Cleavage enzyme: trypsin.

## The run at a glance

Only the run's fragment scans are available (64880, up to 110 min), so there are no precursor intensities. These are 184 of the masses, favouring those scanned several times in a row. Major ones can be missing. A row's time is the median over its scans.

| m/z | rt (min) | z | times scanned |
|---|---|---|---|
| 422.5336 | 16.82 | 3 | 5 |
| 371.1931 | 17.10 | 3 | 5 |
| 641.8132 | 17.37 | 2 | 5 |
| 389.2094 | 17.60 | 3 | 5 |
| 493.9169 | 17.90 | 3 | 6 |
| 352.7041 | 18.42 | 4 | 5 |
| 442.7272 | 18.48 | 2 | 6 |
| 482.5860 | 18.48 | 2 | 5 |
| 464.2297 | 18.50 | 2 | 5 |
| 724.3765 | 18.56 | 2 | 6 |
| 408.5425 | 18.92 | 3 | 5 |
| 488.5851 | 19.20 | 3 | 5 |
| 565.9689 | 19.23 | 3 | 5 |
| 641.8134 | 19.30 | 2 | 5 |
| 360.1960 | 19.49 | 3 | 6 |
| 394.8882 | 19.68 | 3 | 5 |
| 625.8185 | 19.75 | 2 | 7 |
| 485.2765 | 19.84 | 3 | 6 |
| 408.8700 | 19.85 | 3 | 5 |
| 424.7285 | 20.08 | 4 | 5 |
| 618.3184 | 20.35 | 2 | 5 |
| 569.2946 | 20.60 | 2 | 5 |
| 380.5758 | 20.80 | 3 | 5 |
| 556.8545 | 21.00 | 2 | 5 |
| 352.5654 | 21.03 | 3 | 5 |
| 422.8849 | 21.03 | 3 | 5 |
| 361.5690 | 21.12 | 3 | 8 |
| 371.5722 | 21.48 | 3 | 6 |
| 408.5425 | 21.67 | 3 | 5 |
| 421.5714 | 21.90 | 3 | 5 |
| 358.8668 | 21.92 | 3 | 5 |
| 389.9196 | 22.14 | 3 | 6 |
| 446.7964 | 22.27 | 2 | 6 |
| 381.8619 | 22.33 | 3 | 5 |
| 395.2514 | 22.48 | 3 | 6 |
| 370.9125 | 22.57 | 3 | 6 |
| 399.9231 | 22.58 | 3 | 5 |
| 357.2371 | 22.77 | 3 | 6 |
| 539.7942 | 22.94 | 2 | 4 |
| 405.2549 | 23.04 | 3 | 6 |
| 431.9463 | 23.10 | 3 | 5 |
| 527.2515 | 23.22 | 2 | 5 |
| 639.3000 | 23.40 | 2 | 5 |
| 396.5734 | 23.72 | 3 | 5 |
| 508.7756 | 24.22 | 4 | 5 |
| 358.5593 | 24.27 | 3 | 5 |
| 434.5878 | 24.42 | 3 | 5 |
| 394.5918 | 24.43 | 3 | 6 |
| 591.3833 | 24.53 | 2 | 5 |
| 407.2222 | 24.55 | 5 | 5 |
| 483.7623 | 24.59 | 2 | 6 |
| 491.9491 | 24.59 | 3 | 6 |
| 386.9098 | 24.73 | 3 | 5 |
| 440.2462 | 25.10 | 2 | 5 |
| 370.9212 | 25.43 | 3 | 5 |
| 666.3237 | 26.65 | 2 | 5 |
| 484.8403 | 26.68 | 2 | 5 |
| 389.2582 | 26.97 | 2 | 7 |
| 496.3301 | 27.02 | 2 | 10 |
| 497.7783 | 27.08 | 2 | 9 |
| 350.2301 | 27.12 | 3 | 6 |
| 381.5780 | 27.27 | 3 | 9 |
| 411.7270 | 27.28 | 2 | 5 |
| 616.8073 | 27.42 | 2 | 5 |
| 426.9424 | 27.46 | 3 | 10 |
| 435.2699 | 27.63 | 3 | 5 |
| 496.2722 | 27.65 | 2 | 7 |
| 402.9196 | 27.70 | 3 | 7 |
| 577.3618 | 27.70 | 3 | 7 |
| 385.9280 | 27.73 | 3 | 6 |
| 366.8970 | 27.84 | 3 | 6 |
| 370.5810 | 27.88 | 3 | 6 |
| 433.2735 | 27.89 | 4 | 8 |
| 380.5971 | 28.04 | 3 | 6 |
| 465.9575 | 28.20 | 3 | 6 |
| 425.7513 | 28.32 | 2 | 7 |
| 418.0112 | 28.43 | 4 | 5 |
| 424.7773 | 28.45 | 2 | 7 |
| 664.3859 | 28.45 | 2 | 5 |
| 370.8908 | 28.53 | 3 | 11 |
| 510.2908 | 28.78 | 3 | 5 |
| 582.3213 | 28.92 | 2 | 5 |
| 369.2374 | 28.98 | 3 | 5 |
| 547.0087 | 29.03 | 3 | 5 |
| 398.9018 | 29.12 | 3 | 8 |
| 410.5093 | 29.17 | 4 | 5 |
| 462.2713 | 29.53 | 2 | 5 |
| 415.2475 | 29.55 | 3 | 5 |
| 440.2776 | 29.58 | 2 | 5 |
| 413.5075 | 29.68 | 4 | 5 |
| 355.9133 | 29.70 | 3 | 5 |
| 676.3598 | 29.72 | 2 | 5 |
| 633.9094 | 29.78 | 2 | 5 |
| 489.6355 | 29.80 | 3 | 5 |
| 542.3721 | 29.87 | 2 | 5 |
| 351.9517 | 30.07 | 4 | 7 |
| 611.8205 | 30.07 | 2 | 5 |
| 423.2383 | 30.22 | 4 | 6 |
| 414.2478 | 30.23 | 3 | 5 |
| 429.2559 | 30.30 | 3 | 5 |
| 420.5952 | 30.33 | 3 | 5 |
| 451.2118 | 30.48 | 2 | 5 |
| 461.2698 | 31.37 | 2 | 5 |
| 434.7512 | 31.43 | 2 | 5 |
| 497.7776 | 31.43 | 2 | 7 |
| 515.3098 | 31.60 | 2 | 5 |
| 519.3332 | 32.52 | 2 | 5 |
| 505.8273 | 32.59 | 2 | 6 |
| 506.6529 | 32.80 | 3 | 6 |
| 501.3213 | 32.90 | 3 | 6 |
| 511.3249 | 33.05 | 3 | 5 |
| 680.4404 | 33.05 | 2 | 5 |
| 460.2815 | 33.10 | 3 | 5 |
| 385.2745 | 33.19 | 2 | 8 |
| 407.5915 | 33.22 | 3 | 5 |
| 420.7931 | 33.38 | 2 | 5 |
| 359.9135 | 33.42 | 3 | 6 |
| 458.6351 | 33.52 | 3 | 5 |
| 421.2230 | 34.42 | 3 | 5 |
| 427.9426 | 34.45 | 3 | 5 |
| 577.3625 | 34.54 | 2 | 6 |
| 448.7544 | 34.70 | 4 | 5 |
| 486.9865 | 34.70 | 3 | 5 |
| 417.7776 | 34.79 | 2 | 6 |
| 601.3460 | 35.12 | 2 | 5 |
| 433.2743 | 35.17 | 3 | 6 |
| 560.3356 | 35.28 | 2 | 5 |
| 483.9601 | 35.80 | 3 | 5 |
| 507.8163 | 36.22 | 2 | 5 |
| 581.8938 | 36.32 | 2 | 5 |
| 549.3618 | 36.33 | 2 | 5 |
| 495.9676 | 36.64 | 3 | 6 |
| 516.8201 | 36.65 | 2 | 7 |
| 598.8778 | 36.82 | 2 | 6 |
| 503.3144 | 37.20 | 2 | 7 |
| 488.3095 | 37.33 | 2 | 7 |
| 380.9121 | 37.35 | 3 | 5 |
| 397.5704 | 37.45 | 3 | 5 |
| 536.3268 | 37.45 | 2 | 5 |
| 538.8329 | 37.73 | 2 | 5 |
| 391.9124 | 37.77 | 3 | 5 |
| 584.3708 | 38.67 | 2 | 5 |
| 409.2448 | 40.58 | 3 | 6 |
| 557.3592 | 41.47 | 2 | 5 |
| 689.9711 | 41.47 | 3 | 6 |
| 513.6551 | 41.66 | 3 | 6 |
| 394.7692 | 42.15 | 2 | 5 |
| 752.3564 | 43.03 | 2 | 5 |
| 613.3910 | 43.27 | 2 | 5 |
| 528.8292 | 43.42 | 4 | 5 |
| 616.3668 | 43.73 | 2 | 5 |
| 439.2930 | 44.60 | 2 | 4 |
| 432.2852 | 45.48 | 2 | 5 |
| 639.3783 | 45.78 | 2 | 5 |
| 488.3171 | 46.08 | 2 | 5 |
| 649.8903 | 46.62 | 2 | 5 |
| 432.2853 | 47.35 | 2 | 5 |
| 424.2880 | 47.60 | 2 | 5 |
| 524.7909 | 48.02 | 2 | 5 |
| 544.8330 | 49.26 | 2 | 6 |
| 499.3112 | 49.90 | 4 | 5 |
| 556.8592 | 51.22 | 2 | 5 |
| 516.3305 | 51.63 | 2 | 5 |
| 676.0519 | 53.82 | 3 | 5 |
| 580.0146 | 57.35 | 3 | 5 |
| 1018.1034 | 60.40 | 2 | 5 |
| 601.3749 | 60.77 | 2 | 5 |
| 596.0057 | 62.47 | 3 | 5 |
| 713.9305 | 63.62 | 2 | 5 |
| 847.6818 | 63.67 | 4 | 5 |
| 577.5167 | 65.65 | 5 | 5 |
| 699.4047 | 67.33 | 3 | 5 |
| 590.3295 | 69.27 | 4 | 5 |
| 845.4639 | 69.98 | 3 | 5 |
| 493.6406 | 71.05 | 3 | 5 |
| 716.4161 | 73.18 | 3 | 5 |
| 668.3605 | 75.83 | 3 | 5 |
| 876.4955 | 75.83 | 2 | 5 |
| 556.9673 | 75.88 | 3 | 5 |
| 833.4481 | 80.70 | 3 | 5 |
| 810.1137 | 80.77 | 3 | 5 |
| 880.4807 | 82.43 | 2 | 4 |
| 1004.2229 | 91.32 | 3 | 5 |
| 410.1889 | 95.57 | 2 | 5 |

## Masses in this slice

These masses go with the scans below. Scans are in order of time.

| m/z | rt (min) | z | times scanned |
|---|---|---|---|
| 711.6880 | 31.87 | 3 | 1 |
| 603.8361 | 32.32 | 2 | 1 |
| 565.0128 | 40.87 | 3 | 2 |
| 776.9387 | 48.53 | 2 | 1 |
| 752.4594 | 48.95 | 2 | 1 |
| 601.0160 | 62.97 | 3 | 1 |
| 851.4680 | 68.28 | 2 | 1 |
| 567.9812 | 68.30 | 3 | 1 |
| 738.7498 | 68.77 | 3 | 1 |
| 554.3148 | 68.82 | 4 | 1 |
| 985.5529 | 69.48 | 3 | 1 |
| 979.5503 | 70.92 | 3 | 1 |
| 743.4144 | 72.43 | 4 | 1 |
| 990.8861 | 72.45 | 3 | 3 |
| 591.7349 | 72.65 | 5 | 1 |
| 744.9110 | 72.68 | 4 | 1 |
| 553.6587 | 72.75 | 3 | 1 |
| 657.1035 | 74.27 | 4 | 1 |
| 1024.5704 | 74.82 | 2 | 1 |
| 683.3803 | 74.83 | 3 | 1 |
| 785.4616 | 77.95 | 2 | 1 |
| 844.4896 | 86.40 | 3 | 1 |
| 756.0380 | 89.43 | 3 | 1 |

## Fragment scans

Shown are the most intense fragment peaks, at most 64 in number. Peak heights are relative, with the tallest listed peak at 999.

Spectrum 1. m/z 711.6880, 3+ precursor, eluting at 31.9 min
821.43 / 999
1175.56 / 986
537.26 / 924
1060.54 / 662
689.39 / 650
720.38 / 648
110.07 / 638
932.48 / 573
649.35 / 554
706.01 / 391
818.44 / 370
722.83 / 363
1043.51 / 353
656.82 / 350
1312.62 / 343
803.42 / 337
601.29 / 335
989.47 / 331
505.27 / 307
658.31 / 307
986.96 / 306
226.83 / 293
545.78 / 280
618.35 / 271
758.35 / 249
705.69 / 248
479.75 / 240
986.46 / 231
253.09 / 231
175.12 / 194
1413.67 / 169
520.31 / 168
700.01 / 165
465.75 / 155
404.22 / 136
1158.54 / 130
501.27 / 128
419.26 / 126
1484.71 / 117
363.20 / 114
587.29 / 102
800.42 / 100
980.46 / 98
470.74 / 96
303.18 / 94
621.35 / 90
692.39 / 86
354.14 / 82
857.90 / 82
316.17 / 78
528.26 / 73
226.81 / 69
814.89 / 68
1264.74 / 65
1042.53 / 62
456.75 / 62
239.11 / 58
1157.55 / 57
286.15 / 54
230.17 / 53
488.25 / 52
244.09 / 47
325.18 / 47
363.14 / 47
Fragment matches:
- y1 +R, 175.12
- y3 +GA, 303.18
- y4 +T, 404.22
- y5 +T, 505.27
- y6 +L, 618.35
- y7 +A, 689.39
- y8 +E, 818.44
- y9 +N, 932.48
- y10 +Q, 1060.54
- y11 +D, 1175.56
- y12 +H, 1312.62
- y12++, 656.82
- y13 +T, 1413.67
- y14 +A, 1484.71
- y16++ +TE, 857.90
- b1 +(tmtpro)-N, 419.26
- b2 +T, 520.31
- b3 +E, 649.35
- b4 +A, 720.38
- b5 +T, 821.43
- b6++ +H, 479.75
- b7++ +D, 537.26
- b8++ +Q, 601.29
- b9++ +N, 658.31
- b10++ +E, 722.83
- b11++ +A, 758.35
- b12++ +L, 814.89
- y3-NH3, 286.15
- y5-NH3, 488.25
- y8-H2O, 800.42
- y10-H2O, 1042.53
- y10-NH3, 1043.51
- y11-H2O, 1157.55
- y11-NH3, 1158.54
- b5-H2O, 803.42
- b6-H2O++, 470.74
- b7-H2O++, 528.26
- a3, 621.35
- a4, 692.39
- parent-H2O+++, 705.69
- parent-NH3+++, 706.01
- internal-TH, 239.11
- internal-DQ, 244.09
- internal-HD, 253.09
- internal-THD, 354.14
- immonium H, 110.07
Proposed sequence: (tmtpro)-NTEATHDQNEALTTGAR [99%]

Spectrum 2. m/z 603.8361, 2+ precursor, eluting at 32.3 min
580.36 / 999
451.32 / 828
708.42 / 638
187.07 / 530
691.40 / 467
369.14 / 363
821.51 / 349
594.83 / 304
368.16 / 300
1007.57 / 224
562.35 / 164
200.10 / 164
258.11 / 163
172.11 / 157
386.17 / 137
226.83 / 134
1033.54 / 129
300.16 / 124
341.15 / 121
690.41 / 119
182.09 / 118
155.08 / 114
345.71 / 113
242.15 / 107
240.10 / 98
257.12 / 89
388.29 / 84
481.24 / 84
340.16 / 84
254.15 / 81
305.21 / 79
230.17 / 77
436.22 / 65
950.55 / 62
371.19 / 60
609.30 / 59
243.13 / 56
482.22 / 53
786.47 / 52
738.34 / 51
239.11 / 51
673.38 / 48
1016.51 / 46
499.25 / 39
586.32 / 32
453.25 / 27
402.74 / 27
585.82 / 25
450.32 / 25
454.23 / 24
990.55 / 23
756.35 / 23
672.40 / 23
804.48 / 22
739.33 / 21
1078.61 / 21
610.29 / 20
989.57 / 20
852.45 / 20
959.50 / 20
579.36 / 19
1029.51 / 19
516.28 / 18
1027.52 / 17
Fragment matches:
- y1 +K(tmtpro), 451.32
- y2 +E, 580.36
- y3 +Q, 708.42
- y4 +L, 821.51
- y5 +E, 950.55
- y6 +G, 1007.57
- y7 +A, 1078.61
- b2 +QA, 200.10
- b3 +G, 257.12
- b4 +E, 386.17
- b5 +L, 499.25
- b7 +QE, 756.35
- y2-H2O, 562.35
- y3-H2O, 690.41
- y3-NH3, 691.40
- y4-NH3, 804.48
- y4-NH3++, 402.74
- y6-H2O, 989.57
- y6-NH3, 990.55
- b2-H2O, 182.09
- b3-H2O, 239.11
- b3-NH3, 240.10
- b4-H2O, 368.16
- b4-NH3, 369.14
- b5-H2O, 481.24
- b5-NH3, 482.22
- b6-H2O, 609.30
- b6-NH3, 610.29
- b7-H2O, 738.34
- b7-NH3, 739.33
- a2, 172.11
- parent-H2O++, 594.83
- internal-GE, 187.07
- internal-LQ, 242.15
- internal-EL, 243.13
- internal-QE, 258.11
- internal-GEL, 300.16
- internal-ELQ, 371.19
- intact tag, 305.21
Proposed sequence: QAGELQEK(tmtpro) [99%]

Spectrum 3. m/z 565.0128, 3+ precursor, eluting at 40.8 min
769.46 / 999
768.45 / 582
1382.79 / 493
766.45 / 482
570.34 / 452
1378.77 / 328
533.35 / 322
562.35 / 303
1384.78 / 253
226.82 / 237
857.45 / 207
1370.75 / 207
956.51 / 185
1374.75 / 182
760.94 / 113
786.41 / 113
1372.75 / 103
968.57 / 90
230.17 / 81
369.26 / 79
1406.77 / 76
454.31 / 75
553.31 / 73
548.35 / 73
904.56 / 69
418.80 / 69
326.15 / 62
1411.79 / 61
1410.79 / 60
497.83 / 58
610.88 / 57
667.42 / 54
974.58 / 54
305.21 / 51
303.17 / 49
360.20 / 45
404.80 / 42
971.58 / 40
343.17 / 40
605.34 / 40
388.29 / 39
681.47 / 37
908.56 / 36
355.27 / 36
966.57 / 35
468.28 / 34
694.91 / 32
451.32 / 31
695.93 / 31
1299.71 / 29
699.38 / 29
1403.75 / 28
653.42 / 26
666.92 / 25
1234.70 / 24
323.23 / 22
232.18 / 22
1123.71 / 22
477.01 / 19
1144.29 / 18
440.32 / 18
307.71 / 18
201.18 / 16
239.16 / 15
Fragment matches:
- y3 +GQR, 360.20
- y5 +PI, 570.34
- y6 +E, 699.38
- y7 +S, 786.41
- y8 +A, 857.45
- y9 +V, 956.51
- b1++ +(tmtpro)-K(tmtpro), 369.26
- b2++ +V, 418.80
- b3++ +A, 454.31
- b4++ +S, 497.83
- b5++ +E, 562.35
- b6++ +P, 610.88
- b7++ +I, 667.42
- b8++ +G, 695.93
- y3-NH3, 343.17
- y5-NH3, 553.31
- intact tag, 305.21
Proposed sequence: (tmtpro)-K(tmtpro)VASEPIGQR [99%]

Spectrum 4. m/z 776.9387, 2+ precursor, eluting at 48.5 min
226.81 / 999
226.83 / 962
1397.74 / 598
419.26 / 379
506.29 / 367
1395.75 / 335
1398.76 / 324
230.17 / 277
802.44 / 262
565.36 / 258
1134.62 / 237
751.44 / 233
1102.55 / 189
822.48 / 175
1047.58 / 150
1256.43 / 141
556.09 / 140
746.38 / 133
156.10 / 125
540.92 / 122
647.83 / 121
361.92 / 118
Fragment matches:
- y2 +NK(tmtpro), 565.36
- y3 +W, 751.44
- y4 +A, 822.48
- y6 +PQ, 1047.58
- y7 +S, 1134.62
- b1 +(tmtpro)-N, 419.26
- b2 +S, 506.29
- b5 +PQA, 802.44
- b7 +WN, 1102.55
Proposed sequence: (tmtpro)-NSPQAWNK(tmtpro) [99%]

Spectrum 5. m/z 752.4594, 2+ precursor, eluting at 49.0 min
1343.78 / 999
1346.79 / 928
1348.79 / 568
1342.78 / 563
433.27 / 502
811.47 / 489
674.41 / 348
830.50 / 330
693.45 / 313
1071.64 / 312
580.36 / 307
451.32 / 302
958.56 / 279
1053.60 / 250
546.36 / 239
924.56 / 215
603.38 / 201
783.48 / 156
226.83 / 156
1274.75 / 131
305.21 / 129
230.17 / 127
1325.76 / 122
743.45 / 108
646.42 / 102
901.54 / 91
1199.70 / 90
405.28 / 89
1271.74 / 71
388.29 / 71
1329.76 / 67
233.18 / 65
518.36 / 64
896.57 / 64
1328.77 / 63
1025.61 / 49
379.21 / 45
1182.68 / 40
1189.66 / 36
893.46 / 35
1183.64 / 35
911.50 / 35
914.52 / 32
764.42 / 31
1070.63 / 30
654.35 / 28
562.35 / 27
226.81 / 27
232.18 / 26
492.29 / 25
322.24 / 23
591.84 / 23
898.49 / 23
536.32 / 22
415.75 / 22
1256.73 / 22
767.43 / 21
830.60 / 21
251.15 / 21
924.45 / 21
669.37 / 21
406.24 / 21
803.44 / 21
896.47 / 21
Fragment matches:
- y1 +K(tmtpro), 451.32
- y2 +E, 580.36
- y3 +L, 693.45
- y4 +H, 830.50
- y4++, 415.75
- y5 +A, 901.54
- y6 +G, 958.56
- y7 +L, 1071.64
- y7++, 536.32
- b1 +(tmtpro)-Q, 433.27
- b2 +L, 546.36
- b3 +G, 603.38
- b4 +A, 674.41
- b5 +H, 811.47
- b5++, 406.24
- b6 +L, 924.56
- b7 +E, 1053.60
- y2-H2O, 562.35
- a1, 405.28
- a2, 518.36
- a4, 646.42
- a5, 783.48
- a6, 896.57
- a7, 1025.61
- parent-H2O++, 743.45
- internal-HL, 251.15
- internal-LGAH, 379.21
- intact tag, 305.21
Proposed sequence: (tmtpro)-QLGAHLEK(tmtpro) [99%]

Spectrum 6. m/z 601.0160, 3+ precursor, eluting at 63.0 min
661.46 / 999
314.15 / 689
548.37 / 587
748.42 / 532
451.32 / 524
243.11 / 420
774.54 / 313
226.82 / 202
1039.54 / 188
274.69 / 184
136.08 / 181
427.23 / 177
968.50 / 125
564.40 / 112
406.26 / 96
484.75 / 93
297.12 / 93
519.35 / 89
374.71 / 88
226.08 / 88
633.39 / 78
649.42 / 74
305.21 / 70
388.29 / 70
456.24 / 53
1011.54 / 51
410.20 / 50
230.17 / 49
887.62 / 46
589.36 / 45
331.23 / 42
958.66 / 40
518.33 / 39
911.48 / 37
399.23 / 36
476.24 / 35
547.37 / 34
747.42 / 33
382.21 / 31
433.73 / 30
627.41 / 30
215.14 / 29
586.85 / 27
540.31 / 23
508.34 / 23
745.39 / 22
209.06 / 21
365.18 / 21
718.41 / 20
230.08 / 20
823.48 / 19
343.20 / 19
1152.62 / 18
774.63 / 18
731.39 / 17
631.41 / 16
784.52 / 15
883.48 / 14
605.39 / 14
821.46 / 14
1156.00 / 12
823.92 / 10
Fragment matches:
- y1 +K(tmtpro), 451.32
- y2 +P, 548.37
- y2++, 274.69
- y3 +T, 649.42
- b1 +(tmtpro)-T, 406.26
- b2 +I, 519.35
- b3 +N, 633.39
- b4 +D, 748.42
- b5 +Y, 911.48
- b6 +G, 968.50
- b7 +A, 1039.54
- b8 +L, 1152.62
- y3-H2O, 631.41
- b4-NH3, 731.39
- a3, 605.39
- a5, 883.48
- a7, 1011.54
- internal-GALT, 343.20
- immonium Y, 136.08
- intact tag, 305.21
Proposed sequence: (tmtpro)-TINDYGALTPK(tmtpro) [99%]

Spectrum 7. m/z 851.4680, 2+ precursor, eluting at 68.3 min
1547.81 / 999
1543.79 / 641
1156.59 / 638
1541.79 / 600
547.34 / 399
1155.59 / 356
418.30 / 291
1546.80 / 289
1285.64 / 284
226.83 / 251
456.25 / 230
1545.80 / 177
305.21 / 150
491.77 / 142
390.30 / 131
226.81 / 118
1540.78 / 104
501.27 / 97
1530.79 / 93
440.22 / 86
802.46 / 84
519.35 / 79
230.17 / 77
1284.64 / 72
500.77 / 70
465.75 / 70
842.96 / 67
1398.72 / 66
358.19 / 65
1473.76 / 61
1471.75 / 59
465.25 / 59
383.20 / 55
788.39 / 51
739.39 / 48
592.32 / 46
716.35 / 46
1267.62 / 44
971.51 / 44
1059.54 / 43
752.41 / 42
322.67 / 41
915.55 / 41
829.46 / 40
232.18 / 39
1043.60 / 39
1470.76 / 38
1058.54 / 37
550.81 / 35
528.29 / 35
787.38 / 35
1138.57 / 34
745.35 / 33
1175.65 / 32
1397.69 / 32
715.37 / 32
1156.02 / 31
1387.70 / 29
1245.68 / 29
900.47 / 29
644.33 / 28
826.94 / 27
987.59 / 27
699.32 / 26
Fragment matches:
- y5, 528.29
- y7 +GM, 716.35
- y8 +A, 787.38
- y9 +L, 900.47
- y10 +A, 971.51
- y11 +S, 1058.54
- y12 +P, 1155.59
- y13 +E, 1284.64
- b1 +(tmtpro)-L, 418.30
- b2 +E, 547.34
- b5 +PSA, 802.46
- b6 +L, 915.55
- b8 +AG, 1043.60
- b10 +MA, 1245.68
- y3-NH3, 383.20
- y4-NH3, 440.22
- y7-NH3, 699.32
- y12-NH3, 1138.57
- y13-NH3, 1267.62
- a1, 390.30
- a2, 519.35
- parent-NH3++, 842.96
- intact tag, 305.21
- y11 isotope, 1059.54
Proposed sequence: (tmtpro)-LEPSALAGMAGPQR [99%]

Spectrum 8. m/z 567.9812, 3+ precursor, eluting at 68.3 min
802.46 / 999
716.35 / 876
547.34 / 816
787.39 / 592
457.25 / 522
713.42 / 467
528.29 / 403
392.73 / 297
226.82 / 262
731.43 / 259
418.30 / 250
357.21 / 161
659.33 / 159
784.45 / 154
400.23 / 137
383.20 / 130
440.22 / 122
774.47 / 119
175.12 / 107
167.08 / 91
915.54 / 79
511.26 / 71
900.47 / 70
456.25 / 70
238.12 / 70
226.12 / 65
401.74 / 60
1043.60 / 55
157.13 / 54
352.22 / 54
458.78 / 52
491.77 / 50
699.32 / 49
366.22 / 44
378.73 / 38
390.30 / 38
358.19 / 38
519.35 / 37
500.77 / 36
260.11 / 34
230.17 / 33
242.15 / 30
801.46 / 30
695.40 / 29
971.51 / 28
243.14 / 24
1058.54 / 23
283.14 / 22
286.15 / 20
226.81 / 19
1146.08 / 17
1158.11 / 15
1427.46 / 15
The same neutral mass as scan 7, in a different charge state and at about the same time. Recurring here: scan 7's b6, b8, y5, y7, y8, y9, y10 and y11.
Fragment matches:
- y1 +R, 175.12
- y3 +PQ, 400.23
- y4 +G, 457.25
- y5 +A, 528.29
- y6 +M, 659.33
- y7 +G, 716.35
- y8 +A, 787.39
- y9 +L, 900.47
- y10 +A, 971.51
- y11 +S, 1058.54
- b1 +(tmtpro)-L, 418.30
- b2 +E, 547.34
- b4 +PS, 731.43
- b5 +A, 802.46
- b6 +L, 915.54
- b8 +AG, 1043.60
- y2-NH3, 286.15
- y3-NH3, 383.20
- y4-NH3, 440.22
- y5-NH3, 511.26
- y7-NH3, 699.32
- b4-H2O, 713.42
- b5-H2O, 784.45
- a1, 390.30
- a2, 519.35
- a5, 774.47
- internal-PQ, 226.12
- internal-LAG, 242.15
- internal-AGM, 260.11
- internal-GPQ, 283.14
Proposed sequence: (tmtpro)-LEPSALAGMAGPQR [99%]

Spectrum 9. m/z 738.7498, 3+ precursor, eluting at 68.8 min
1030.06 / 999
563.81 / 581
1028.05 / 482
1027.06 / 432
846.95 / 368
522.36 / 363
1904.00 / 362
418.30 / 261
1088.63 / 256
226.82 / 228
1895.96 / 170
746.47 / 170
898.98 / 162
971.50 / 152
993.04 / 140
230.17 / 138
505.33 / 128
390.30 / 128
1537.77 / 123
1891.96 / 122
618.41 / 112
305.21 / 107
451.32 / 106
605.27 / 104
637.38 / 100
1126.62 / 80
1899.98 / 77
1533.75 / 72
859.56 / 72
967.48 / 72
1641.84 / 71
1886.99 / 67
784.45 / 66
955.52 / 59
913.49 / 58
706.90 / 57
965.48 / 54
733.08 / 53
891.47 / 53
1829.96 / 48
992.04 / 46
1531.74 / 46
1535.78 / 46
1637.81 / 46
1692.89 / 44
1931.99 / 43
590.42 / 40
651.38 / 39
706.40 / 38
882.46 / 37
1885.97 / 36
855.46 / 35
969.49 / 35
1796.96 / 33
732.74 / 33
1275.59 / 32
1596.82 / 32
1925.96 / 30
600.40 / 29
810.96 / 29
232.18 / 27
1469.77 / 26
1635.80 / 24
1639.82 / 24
Fragment matches:
- y1 +K(tmtpro), 451.32
- y2 +A, 522.36
- y3 +D, 637.38
- y4 +F, 784.45
- y5 +E, 913.49
- y7 +GR, 1126.62
- y7++, 563.81
- y11, 1596.82
- y12++ +I, 855.46
- y13 +S, 1796.96
- y13++, 898.98
- b1 +(tmtpro)-I, 418.30
- b2 +S, 505.33
- b3 +I, 618.41
- b4 +Q, 746.47
- b5 +L, 859.56
- b7 +ND, 1088.63
- b9++ +GR, 651.38
- b12 +EFD, 1692.89
- b12++, 846.95
- b13++ +A, 882.46
- b3-H2O, 600.40
- a1, 390.30
- a3, 590.42
- parent-H2O+++, 732.74
- parent-NH3+++, 733.08
- intact tag, 305.21
Proposed sequence: (tmtpro)-ISIQLNDGREFDAK(tmtpro) [99%]

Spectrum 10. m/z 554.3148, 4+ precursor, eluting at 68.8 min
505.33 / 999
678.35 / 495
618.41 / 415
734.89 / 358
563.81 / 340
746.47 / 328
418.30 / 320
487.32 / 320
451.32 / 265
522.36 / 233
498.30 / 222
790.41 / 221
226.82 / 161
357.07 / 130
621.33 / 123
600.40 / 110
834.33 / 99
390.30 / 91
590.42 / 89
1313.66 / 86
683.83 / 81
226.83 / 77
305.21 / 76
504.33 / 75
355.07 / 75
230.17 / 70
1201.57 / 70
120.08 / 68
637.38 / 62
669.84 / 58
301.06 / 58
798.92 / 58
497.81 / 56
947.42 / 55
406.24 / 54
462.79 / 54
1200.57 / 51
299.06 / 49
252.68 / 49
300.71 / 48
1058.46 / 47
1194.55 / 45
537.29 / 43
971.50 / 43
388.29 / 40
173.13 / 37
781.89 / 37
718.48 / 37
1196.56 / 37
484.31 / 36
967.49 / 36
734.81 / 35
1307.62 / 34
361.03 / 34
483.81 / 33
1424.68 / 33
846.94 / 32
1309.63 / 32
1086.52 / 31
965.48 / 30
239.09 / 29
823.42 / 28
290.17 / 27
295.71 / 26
The same neutral mass as scan 9, at another charge and at about the same time. The peaks in common include that scan's b2, b3, b4, b12++, y1, y2, y3 and y7++.
Fragment matches:
- y1 +K(tmtpro), 451.32
- y2 +A, 522.36
- y3 +D, 637.38
- y7++, 563.81
- y8++ +D, 621.33
- y9++ +N, 678.35
- y10++ +L, 734.89
- y11++ +Q, 798.92
- b1 +(tmtpro)-I, 418.30
- b2 +S, 505.33
- b3 +I, 618.41
- b4 +Q, 746.47
- b12++, 846.94
- y9-NH3++, 669.84
- y11-NH3++, 790.41
- b2-H2O, 487.32
- b3-H2O, 600.40
- a1, 390.30
- a3, 590.42
- a4, 718.48
- immonium F, 120.08
- intact tag, 305.21
Proposed sequence: (tmtpro)-ISIQLNDGREFDAK(tmtpro) [99%]

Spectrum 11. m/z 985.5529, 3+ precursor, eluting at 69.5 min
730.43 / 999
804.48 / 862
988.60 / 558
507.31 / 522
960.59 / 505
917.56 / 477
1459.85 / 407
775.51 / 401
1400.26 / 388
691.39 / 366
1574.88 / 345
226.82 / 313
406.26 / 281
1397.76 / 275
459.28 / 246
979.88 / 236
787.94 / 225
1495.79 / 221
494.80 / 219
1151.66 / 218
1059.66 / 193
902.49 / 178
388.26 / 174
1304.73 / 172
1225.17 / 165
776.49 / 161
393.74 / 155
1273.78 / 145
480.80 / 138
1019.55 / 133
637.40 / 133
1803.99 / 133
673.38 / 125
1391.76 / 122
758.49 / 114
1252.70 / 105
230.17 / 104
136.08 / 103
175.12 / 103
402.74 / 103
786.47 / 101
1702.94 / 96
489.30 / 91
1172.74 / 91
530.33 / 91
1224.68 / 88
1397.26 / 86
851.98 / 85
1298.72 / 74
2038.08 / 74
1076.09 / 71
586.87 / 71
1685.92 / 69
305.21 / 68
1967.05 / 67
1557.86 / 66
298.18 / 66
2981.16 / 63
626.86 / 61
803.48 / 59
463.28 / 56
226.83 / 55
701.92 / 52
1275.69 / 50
Fragment matches:
- y1 +R, 175.12
- y4 +PAK(tmtpro), 775.51
- y4++, 388.26
- y6 +GQ, 960.59
- y6++, 480.80
- y7 +V, 1059.66
- y7++, 530.33
- y8 +L, 1172.74
- y8++, 586.87
- y9 +T, 1273.78
- y9++, 637.40
- y10++ +E, 701.92
- y11 +G, 1459.85
- y11++, 730.43
- y12 +D, 1574.88
- y12++, 787.94
- y13 +Q, 1702.94
- y13++, 851.98
- y14 +T, 1803.99
- y14++, 902.49
- y15 +Y, 1967.05
- y16 +A, 2038.08
- y16++, 1019.55
- y17++ +I, 1076.09
- y20++ +PSI, 1224.68
- b1 +(tmtpro)-T, 406.26
- b2 +T, 507.31
- b4 +PS, 691.39
- b5 +I, 804.48
- b6 +I, 917.56
- b7 +A, 988.60
- b8 +Y, 1151.66
- b9 +T, 1252.70
- b11 +QD, 1495.79
- y4-NH3, 758.49
- y12-NH3, 1557.86
- y13-NH3, 1685.92
- b2-H2O, 489.30
- b4-H2O, 673.38
- b5-H2O, 786.47
- parent-NH3+++, 979.88
- internal-PSI, 298.18
- immonium Y, 136.08
- intact tag, 305.21
- y20++ isotope, 1225.17
Proposed sequence: (tmtpro)-TTPSIIAYTQDGETLVGQPAK(tmtpro)R [99%]

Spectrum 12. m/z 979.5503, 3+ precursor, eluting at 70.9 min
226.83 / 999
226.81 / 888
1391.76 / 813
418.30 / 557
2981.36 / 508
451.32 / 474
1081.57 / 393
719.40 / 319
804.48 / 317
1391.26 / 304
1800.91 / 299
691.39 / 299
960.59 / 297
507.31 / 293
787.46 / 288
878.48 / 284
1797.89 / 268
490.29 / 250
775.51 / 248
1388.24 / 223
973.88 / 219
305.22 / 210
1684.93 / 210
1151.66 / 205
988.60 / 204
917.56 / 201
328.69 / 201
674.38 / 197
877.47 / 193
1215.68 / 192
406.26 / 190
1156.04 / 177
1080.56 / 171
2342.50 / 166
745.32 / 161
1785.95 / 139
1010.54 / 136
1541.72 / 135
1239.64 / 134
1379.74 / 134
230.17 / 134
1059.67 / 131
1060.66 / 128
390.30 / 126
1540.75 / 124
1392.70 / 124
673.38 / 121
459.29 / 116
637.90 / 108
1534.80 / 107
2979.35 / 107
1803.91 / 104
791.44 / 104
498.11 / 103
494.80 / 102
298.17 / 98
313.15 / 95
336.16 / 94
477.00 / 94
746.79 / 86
Fragment matches:
- y4, 775.51
- y6 +GQ, 960.59
- y7 +V, 1059.67
- y13, 1684.93
- y14 +T, 1785.95
- y16++ +AY, 1010.54
- y20++, 1215.68
- b1 +(tmtpro)-T, 406.26
- b2 +T, 507.31
- b4 +PS, 691.39
- b5 +I, 804.48
- b6 +I, 917.56
- b7 +A, 988.60
- b8 +Y, 1151.66
- b12, 1534.80
- b4-H2O, 673.38
- parent-NH3+++, 973.88
- internal-PSI, 298.17
- internal-AYT, 336.16
- intact tag, 305.22
Proposed sequence: (tmtpro)-TTPSIIAYTQD(-h2o)GETLVGQPAK(tmtpro)R [50%]; or (tmtpro)-TTPSIIAYTQDGET(-h2o)LVGQPAK(tmtpro)R [15%]; or (tmtpro)-TTPSIIAYT(-h2o)QDGETLVGQPAK(tmtpro)R [15%]; or (tmtpro)-TTPSIIAYTQDGE(-h2o)TLVGQPAK(tmtpro)R [5%]
The doubt is over which residue is modified.

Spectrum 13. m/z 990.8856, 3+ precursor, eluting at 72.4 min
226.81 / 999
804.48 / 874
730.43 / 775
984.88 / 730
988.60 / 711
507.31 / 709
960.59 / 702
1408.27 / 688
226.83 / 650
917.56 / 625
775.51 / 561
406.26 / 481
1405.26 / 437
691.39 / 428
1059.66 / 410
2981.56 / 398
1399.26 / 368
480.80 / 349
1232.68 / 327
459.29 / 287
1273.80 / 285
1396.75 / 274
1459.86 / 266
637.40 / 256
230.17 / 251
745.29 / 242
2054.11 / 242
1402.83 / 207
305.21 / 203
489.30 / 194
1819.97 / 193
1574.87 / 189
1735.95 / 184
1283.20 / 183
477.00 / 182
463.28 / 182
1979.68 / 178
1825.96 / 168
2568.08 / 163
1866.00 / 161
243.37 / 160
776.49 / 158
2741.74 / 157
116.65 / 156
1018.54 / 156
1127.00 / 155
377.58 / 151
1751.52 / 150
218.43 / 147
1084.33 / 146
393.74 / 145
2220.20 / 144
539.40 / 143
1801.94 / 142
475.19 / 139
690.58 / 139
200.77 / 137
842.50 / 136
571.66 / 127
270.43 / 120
Fragment matches: none made
Proposed sequence: no peptide assigned

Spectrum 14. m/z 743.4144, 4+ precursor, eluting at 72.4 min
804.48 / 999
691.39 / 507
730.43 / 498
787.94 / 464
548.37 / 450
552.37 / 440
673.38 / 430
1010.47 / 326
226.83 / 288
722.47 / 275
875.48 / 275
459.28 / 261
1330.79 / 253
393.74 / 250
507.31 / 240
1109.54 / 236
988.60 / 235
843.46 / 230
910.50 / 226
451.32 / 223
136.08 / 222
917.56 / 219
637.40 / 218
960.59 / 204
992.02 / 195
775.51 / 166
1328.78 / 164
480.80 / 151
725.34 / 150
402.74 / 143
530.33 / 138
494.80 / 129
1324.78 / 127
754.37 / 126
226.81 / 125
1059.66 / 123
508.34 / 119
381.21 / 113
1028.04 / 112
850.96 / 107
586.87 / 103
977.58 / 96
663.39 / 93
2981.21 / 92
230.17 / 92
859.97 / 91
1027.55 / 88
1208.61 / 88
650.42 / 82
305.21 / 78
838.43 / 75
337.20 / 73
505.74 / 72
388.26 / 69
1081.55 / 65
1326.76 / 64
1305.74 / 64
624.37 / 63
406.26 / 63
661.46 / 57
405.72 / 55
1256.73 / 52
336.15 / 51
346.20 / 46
Fragment matches: none made
Proposed sequence: unassigned

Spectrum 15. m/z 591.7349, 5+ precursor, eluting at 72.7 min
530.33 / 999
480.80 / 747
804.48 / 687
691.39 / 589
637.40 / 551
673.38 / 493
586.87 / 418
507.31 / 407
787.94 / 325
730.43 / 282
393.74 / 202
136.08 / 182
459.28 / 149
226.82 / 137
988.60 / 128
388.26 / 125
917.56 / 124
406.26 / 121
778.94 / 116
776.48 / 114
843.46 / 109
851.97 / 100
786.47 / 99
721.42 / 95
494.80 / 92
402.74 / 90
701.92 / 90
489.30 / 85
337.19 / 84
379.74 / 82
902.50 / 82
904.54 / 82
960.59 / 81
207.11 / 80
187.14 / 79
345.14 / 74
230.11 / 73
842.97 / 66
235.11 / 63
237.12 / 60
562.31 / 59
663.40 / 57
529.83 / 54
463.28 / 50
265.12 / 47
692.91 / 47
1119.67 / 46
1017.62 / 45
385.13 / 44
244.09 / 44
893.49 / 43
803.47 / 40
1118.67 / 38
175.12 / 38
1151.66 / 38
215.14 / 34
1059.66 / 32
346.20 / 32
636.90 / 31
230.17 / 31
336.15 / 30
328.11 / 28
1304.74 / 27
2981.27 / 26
The same neutral mass as scan 11, in a different charge state, but 3 min later. The peaks in common include scan 11's y7++, y8++, y9++, y10++, y11++, y12++, y13++ and y14++.
Fragment matches:
- y1 +R, 175.12
- y3+++ +AK(tmtpro), 226.82
- y4++ +P, 388.26
- y6 +GQ, 960.59
- y6++, 480.80
- y7 +V, 1059.66
- y7++, 530.33
- y8++ +L, 586.87
- y9++ +T, 637.40
- y10++ +E, 701.92
- y11++ +G, 730.43
- y12++ +D, 787.94
- y13++ +Q, 851.97
- y14++ +T, 902.50
- b1 +(tmtpro)-T, 406.26
- b2 +T, 507.31
- b4 +PS, 691.39
- b5 +I, 804.48
- b6 +I, 917.56
- b7 +A, 988.60
- b8 +Y, 1151.66
- y4-NH3++, 379.74
- y10-H2O++, 692.91
- y11-H2O++, 721.42
- y12-H2O++, 778.94
- y13-H2O++, 842.97
- y13-NH3++, 843.46
- y14-H2O++, 893.49
- b2-H2O, 489.30
- b4-H2O, 673.38
- b5-H2O, 786.47
- a4, 663.40
- a5, 776.48
- internal-TL-CO, 187.14
- internal-AY-CO, 207.11
- internal-TL, 215.14
- internal-TQ, 230.11
- internal-AY, 235.11
- internal-YT-CO, 237.12
- internal-QD, 244.09
- internal-YT, 265.12
- internal-AYT, 336.15
- internal-TQD, 345.14
- immonium Y, 136.08
Proposed sequence: (tmtpro)-TTPSIIAYTQDGETLVGQPAK(tmtpro)R [99%]

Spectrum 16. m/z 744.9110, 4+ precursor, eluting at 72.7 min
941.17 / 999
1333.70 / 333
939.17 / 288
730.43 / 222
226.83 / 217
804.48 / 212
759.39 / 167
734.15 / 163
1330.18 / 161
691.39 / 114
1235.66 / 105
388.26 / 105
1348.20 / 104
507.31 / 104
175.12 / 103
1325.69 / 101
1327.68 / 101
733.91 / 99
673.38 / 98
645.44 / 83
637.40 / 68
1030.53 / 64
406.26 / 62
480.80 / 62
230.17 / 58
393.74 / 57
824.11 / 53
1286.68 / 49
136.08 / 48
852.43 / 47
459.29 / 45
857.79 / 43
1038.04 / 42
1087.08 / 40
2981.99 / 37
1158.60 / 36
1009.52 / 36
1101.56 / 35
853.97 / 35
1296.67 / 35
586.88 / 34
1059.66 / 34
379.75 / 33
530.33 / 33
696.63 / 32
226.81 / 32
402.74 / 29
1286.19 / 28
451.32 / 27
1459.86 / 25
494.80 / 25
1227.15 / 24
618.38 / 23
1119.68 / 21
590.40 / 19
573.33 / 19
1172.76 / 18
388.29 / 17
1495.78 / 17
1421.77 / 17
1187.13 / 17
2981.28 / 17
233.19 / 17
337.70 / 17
Against scan 15, the neutral mass is about 21.98 Da heavier. Shared peaks include scan 15's y3+++, y4++, y6++, y7, y7++, y8++, y9++ and y11++.
Fragment matches:
- y1 +R, 175.12
- y3+++ +AK(tmtpro), 226.83
- y4++ +P, 388.26
- y6++ +GQ, 480.80
- y7 +V, 1059.66
- y7++, 530.33
- y8++ +L, 586.88
- y9++ +T, 637.40
- y11 +GE, 1459.86
- y11++, 730.43
- y16++, 1030.53
- y17++ +I, 1087.08
- y19++ +SI, 1187.13
- y20++ +P, 1235.66
- y20+++, 824.11
- y21++ +T, 1286.19
- y21+++, 857.79
- b1 +(tmtpro)-T, 406.26
- b2 +T, 507.31
- b4 +PS, 691.39
- b5 +I, 804.48
- y2-NH3, 590.40
- y4-NH3++, 379.75
- y20-NH3++, 1227.15
- b4-H2O, 673.38
- immonium Y, 136.08
- y21++ isotope, 1286.68
Proposed sequence: (tmtpro)-TTPSIIAYTQDGETLVGQPAK(tmtpro)R + a sodium ion in place of a proton (+21.982 Da) (site open) [90%]

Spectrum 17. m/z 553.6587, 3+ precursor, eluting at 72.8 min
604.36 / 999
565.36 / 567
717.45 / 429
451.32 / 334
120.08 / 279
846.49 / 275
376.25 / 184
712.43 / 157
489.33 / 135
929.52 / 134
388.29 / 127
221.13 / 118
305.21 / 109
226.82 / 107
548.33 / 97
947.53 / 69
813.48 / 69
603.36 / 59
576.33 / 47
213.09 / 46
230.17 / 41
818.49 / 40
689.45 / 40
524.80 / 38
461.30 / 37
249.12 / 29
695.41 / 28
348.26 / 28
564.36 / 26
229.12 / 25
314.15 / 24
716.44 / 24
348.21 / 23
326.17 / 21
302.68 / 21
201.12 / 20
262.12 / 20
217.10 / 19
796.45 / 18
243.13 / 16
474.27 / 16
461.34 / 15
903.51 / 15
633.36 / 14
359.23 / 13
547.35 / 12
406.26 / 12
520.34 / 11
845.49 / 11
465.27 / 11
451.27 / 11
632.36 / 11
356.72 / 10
Fragment matches:
- y1 +K(tmtpro), 451.32
- y2 +N, 565.36
- y3 +F, 712.43
- y3++, 356.72
- y4 +T, 813.48
- b1 +(tmtpro)-A, 376.25
- b2 +I, 489.33
- b3 +D, 604.36
- b4 +L, 717.45
- b5 +E, 846.49
- b6 +T, 947.53
- y2-H2O, 547.35
- y2-NH3, 548.33
- y3-NH3, 695.41
- y3-NH3++, 348.21
- y4-NH3, 796.45
- y8-H2O++, 633.36
- b6-H2O, 929.52
- a1, 348.26
- a2, 461.34
- a4, 689.45
- a5, 818.49
- internal-ID-CO, 201.12
- internal-TF-CO, 221.13
- internal-ID, 229.12
- internal-LE, 243.13
- internal-TF, 249.12
- internal-FN, 262.12
- immonium F, 120.08
- intact tag, 305.21
Proposed sequence: (tmtpro)-AIDLETFNK(tmtpro) [99%]

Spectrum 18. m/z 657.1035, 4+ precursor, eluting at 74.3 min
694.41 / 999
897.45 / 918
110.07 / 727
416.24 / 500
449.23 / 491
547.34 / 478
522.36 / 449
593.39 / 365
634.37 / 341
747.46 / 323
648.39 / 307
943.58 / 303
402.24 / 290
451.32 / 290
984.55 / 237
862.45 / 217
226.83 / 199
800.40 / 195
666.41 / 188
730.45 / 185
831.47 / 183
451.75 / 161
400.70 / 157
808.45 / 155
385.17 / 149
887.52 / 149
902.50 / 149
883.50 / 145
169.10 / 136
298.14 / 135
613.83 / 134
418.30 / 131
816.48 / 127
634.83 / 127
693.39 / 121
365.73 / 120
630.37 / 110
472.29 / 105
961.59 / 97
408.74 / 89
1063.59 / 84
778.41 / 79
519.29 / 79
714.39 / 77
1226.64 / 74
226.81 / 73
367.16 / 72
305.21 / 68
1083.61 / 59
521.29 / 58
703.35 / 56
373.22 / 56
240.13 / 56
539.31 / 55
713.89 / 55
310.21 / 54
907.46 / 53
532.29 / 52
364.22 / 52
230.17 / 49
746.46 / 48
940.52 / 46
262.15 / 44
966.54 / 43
Fragment matches:
- y1 +K(tmtpro), 451.32
- y2 +A, 522.36
- y3 +A, 593.39
- y4 +H, 730.45
- y4++, 365.73
- y7 +GFE, 1063.59
- y7++, 532.29
- y8 +Y, 1226.64
- y8++, 613.83
- y10++ +SI, 713.89
- y11++ +E, 778.41
- y13++ +PA, 862.45
- b1 +(tmtpro)-L, 418.30
- b2 +E, 547.34
- b3 +F, 694.41
- b4 +H, 831.47
- b4++, 416.24
- b5 +A, 902.50
- b5++, 451.75
- b9-H2O++, 634.83
- a3, 666.41
- internal-AP, 169.10
- internal-APA, 240.13
- internal-PAE, 298.14
- internal-PAES, 385.17
- immonium H, 110.07
- intact tag, 305.21
- y10++ isotope, 714.39
Proposed sequence: (tmtpro)-LEFHAPAESIYGFEHAAK(tmtpro) [99%]
Apparently also in the isolation window: (tmtpro)-ESILLTIPPGSQAGQR/3 at m/z 657.71, with b2 521.29, b3 634.37, y7 703.35, b4 747.46, y8 800.40, y9 897.45, b6 961.59

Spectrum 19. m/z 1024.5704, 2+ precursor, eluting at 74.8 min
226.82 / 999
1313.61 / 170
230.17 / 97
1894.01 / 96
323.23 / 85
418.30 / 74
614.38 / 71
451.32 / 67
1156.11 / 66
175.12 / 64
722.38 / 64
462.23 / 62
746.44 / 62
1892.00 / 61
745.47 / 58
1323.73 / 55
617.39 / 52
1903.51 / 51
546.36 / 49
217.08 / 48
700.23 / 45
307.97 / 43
Fragment matches:
- y1 +K(tmtpro), 451.32
- y2 +Y, 614.38
- b1 +(tmtpro)-L, 418.30
- b2 +Q, 546.36
- b3 +A, 617.39
- b4 +E, 746.44
Proposed sequence: (tmtpro)-LQAEGLFDQQYK(tmtpro) [99%]

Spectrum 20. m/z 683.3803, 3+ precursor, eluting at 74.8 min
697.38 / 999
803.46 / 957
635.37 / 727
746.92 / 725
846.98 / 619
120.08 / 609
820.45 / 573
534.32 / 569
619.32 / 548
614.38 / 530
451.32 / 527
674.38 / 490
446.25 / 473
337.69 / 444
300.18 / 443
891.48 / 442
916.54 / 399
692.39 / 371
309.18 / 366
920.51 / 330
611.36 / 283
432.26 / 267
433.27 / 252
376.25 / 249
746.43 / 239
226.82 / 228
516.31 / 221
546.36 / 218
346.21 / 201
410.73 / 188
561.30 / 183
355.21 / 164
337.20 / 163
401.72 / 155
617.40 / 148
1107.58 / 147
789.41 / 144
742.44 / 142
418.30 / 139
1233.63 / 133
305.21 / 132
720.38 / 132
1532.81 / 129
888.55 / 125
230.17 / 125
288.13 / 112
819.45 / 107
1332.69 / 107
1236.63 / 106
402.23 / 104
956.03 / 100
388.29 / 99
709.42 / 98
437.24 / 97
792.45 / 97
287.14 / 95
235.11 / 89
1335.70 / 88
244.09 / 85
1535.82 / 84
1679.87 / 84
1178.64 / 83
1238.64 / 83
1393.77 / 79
The same neutral mass as scan 19, at another charge and at about the same time. Shared peaks include that scan's b1, b2, b3, b4, y1 and y2.
Fragment matches:
- y1 +K(tmtpro), 451.32
- y2 +Y, 614.38
- y3 +Q, 742.44
- b1 +(tmtpro)-L, 418.30
- b2 +Q, 546.36
- b3 +A, 617.40
- b4 +E, 746.43
- b5 +G, 803.46
- b6 +L, 916.54
- b8 +FD, 1178.64
- a6, 888.55
- immonium F, 120.08
- intact tag, 305.21
Proposed sequence: (tmtpro)-LQAEGLFDQQYK(tmtpro) [99%]
Apparently also in the isolation window: (tmtpro)-AGTTGQAFSLVGDK(tmtpro)DIESLGR/4 at m/z 683.38, with y4 432.26, b2 433.27, b3 534.32, y5 561.30, b4 635.37, y6 674.38, b5 692.39, y7 789.41, b6 820.45, b7 891.48

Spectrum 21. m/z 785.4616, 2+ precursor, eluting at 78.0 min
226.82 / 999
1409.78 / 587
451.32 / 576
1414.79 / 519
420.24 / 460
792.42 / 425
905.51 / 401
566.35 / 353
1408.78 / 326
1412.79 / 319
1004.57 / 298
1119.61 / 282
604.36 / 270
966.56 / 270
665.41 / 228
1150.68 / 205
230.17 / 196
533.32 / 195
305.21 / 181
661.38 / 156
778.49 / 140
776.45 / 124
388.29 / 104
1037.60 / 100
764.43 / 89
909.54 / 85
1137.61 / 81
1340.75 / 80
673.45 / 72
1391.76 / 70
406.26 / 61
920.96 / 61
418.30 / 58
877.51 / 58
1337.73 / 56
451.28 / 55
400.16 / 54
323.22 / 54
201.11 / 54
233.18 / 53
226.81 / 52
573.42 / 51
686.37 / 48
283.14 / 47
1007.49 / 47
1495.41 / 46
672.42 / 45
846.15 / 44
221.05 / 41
Fragment matches:
- y1 +K(tmtpro), 451.32
- y2 +D, 566.35
- y3 +V, 665.41
- y4 +L, 778.49
- y5 +M, 909.54
- y6 +G, 966.56
- y7 +A, 1037.60
- y8 +L, 1150.68
- b1 +(tmtpro)-D, 420.24
- b2 +L, 533.32
- b3 +A, 604.36
- b4 +G, 661.38
- b5 +M, 792.42
- b6 +L, 905.51
- b7 +V, 1004.57
- b8 +D, 1119.61
- a5, 764.43
- a6, 877.51
- parent-H2O++, 776.45
- intact tag, 305.21
Proposed sequence: (tmtpro)-DLAGMLVDK(tmtpro) [99%]

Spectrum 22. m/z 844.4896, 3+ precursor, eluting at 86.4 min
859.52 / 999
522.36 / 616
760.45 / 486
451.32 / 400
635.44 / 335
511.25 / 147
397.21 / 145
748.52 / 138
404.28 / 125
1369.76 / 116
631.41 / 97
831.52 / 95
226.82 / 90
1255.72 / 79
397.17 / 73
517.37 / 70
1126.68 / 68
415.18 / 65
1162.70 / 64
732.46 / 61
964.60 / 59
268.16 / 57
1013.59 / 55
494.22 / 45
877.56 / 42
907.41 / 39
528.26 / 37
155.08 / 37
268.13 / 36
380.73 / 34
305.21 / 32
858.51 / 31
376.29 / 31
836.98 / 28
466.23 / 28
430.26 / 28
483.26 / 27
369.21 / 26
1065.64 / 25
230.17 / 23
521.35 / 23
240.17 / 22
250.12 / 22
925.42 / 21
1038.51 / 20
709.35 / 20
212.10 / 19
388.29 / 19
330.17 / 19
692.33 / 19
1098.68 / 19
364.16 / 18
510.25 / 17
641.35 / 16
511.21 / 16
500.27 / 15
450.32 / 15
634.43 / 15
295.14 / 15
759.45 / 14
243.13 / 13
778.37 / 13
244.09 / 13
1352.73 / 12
Fragment matches:
- y1 +K(tmtpro), 451.32
- y2 +A, 522.36
- y3 +L, 635.44
- y4 +L, 748.52
- y5 +E, 877.56
- y6 +S, 964.60
- y7 +T, 1065.64
- y8 +P, 1162.70
- y13++, 836.98
- b1 +(tmtpro)-V, 404.28
- b2 +L, 517.37
- b3 +N, 631.41
- b4 +E, 760.45
- b5 +V, 859.52
- b7 +PG, 1013.59
- b8 +L, 1126.68
- b9 +E, 1255.72
- b10 +N, 1369.76
- b10-NH3, 1352.73
- a1, 376.29
- a4, 732.46
- a5, 831.52
- a8, 1098.68
- internal-PG, 155.08
- internal-NP, 212.10
- internal-LE, 243.13
- internal-NE, 244.09
- internal-PGL, 268.16
- internal-SEL, 330.17
- internal-PGLE, 397.21
- internal-PTSE, 415.18
- internal-PGLEN, 511.25
- internal-PTSEL, 528.26
- internal-PTSELL, 641.35
- intact tag, 305.21
Proposed sequence: (tmtpro)-VLNEVPGLENPTSELLAK(tmtpro) [99%]

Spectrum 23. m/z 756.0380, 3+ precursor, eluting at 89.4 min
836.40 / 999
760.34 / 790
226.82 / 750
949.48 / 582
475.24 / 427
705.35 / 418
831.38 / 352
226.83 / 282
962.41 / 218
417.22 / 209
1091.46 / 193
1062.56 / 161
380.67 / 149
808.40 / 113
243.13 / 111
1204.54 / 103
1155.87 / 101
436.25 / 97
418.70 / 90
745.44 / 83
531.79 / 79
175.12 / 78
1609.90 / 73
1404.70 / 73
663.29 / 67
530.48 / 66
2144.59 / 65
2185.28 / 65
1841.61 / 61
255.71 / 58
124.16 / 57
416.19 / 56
Fragment matches:
- y1 +R, 175.12
- y3 +NQ, 417.22
- y5 +MD, 663.29
- y6 +P, 760.34
- y6++, 380.67
- y7 +A, 831.38
- y7++, 416.19
- y8 +M, 962.41
- y9 +E, 1091.46
- y10 +L, 1204.54
- b1 +(tmtpro)-M, 436.25
- b4 +PDG, 705.35
- b5 +M, 836.40
- b6 +I, 949.48
- b7 +L, 1062.56
- a5, 808.40
- internal-LE, 243.13
Proposed sequence: (tmtpro)-MPDGMILLEMAPMDNQR [99%]

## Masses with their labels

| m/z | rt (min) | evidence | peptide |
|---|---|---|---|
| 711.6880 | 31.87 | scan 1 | (tmtpro)-NTEATHDQNEALTTGAR |
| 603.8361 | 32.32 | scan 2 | QAGELQEK(tmtpro) |
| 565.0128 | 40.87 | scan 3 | (tmtpro)-K(tmtpro)VASEPIGQR |
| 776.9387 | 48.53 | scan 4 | (tmtpro)-NSPQAWNK(tmtpro) |
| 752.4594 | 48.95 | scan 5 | (tmtpro)-QLGAHLEK(tmtpro) |
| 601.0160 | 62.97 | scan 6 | (tmtpro)-TINDYGALTPK(tmtpro) |
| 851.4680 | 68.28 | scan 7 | (tmtpro)-LEPSALAGMAGPQR |
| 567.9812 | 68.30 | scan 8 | (tmtpro)-LEPSALAGMAGPQR |
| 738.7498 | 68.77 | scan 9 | (tmtpro)-ISIQLNDGREFDAK(tmtpro) |
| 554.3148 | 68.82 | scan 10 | (tmtpro)-ISIQLNDGREFDAK(tmtpro) |
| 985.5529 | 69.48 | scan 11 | (tmtpro)-TTPSIIAYTQDGETLVGQPAK(tmtpro)R |
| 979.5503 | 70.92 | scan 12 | (tmtpro)-TTPSIIAYTQD(-h2o)GETLVGQPAK(tmtpro)R (site uncertain) |
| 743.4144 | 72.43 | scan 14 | unknown |
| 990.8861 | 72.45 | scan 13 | unknown |
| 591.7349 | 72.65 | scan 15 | (tmtpro)-TTPSIIAYTQDGETLVGQPAK(tmtpro)R |
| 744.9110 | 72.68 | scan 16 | (tmtpro)-TTPSIIAYTQDGETLVGQPAK(tmtpro)R plus a sodium ion in place of a proton (+21.982 Da), site not determined |
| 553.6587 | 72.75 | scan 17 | (tmtpro)-AIDLETFNK(tmtpro) |
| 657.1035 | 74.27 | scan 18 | (tmtpro)-LEFHAPAESIYGFEHAAK(tmtpro) |
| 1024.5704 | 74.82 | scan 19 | (tmtpro)-LQAEGLFDQQYK(tmtpro) |
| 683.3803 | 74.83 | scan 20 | (tmtpro)-LQAEGLFDQQYK(tmtpro) |
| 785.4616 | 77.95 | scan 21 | (tmtpro)-DLAGMLVDK(tmtpro) |
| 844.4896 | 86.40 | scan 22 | (tmtpro)-VLNEVPGLENPTSELLAK(tmtpro) |
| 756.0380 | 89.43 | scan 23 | (tmtpro)-MPDGMILLEMAPMDNQR |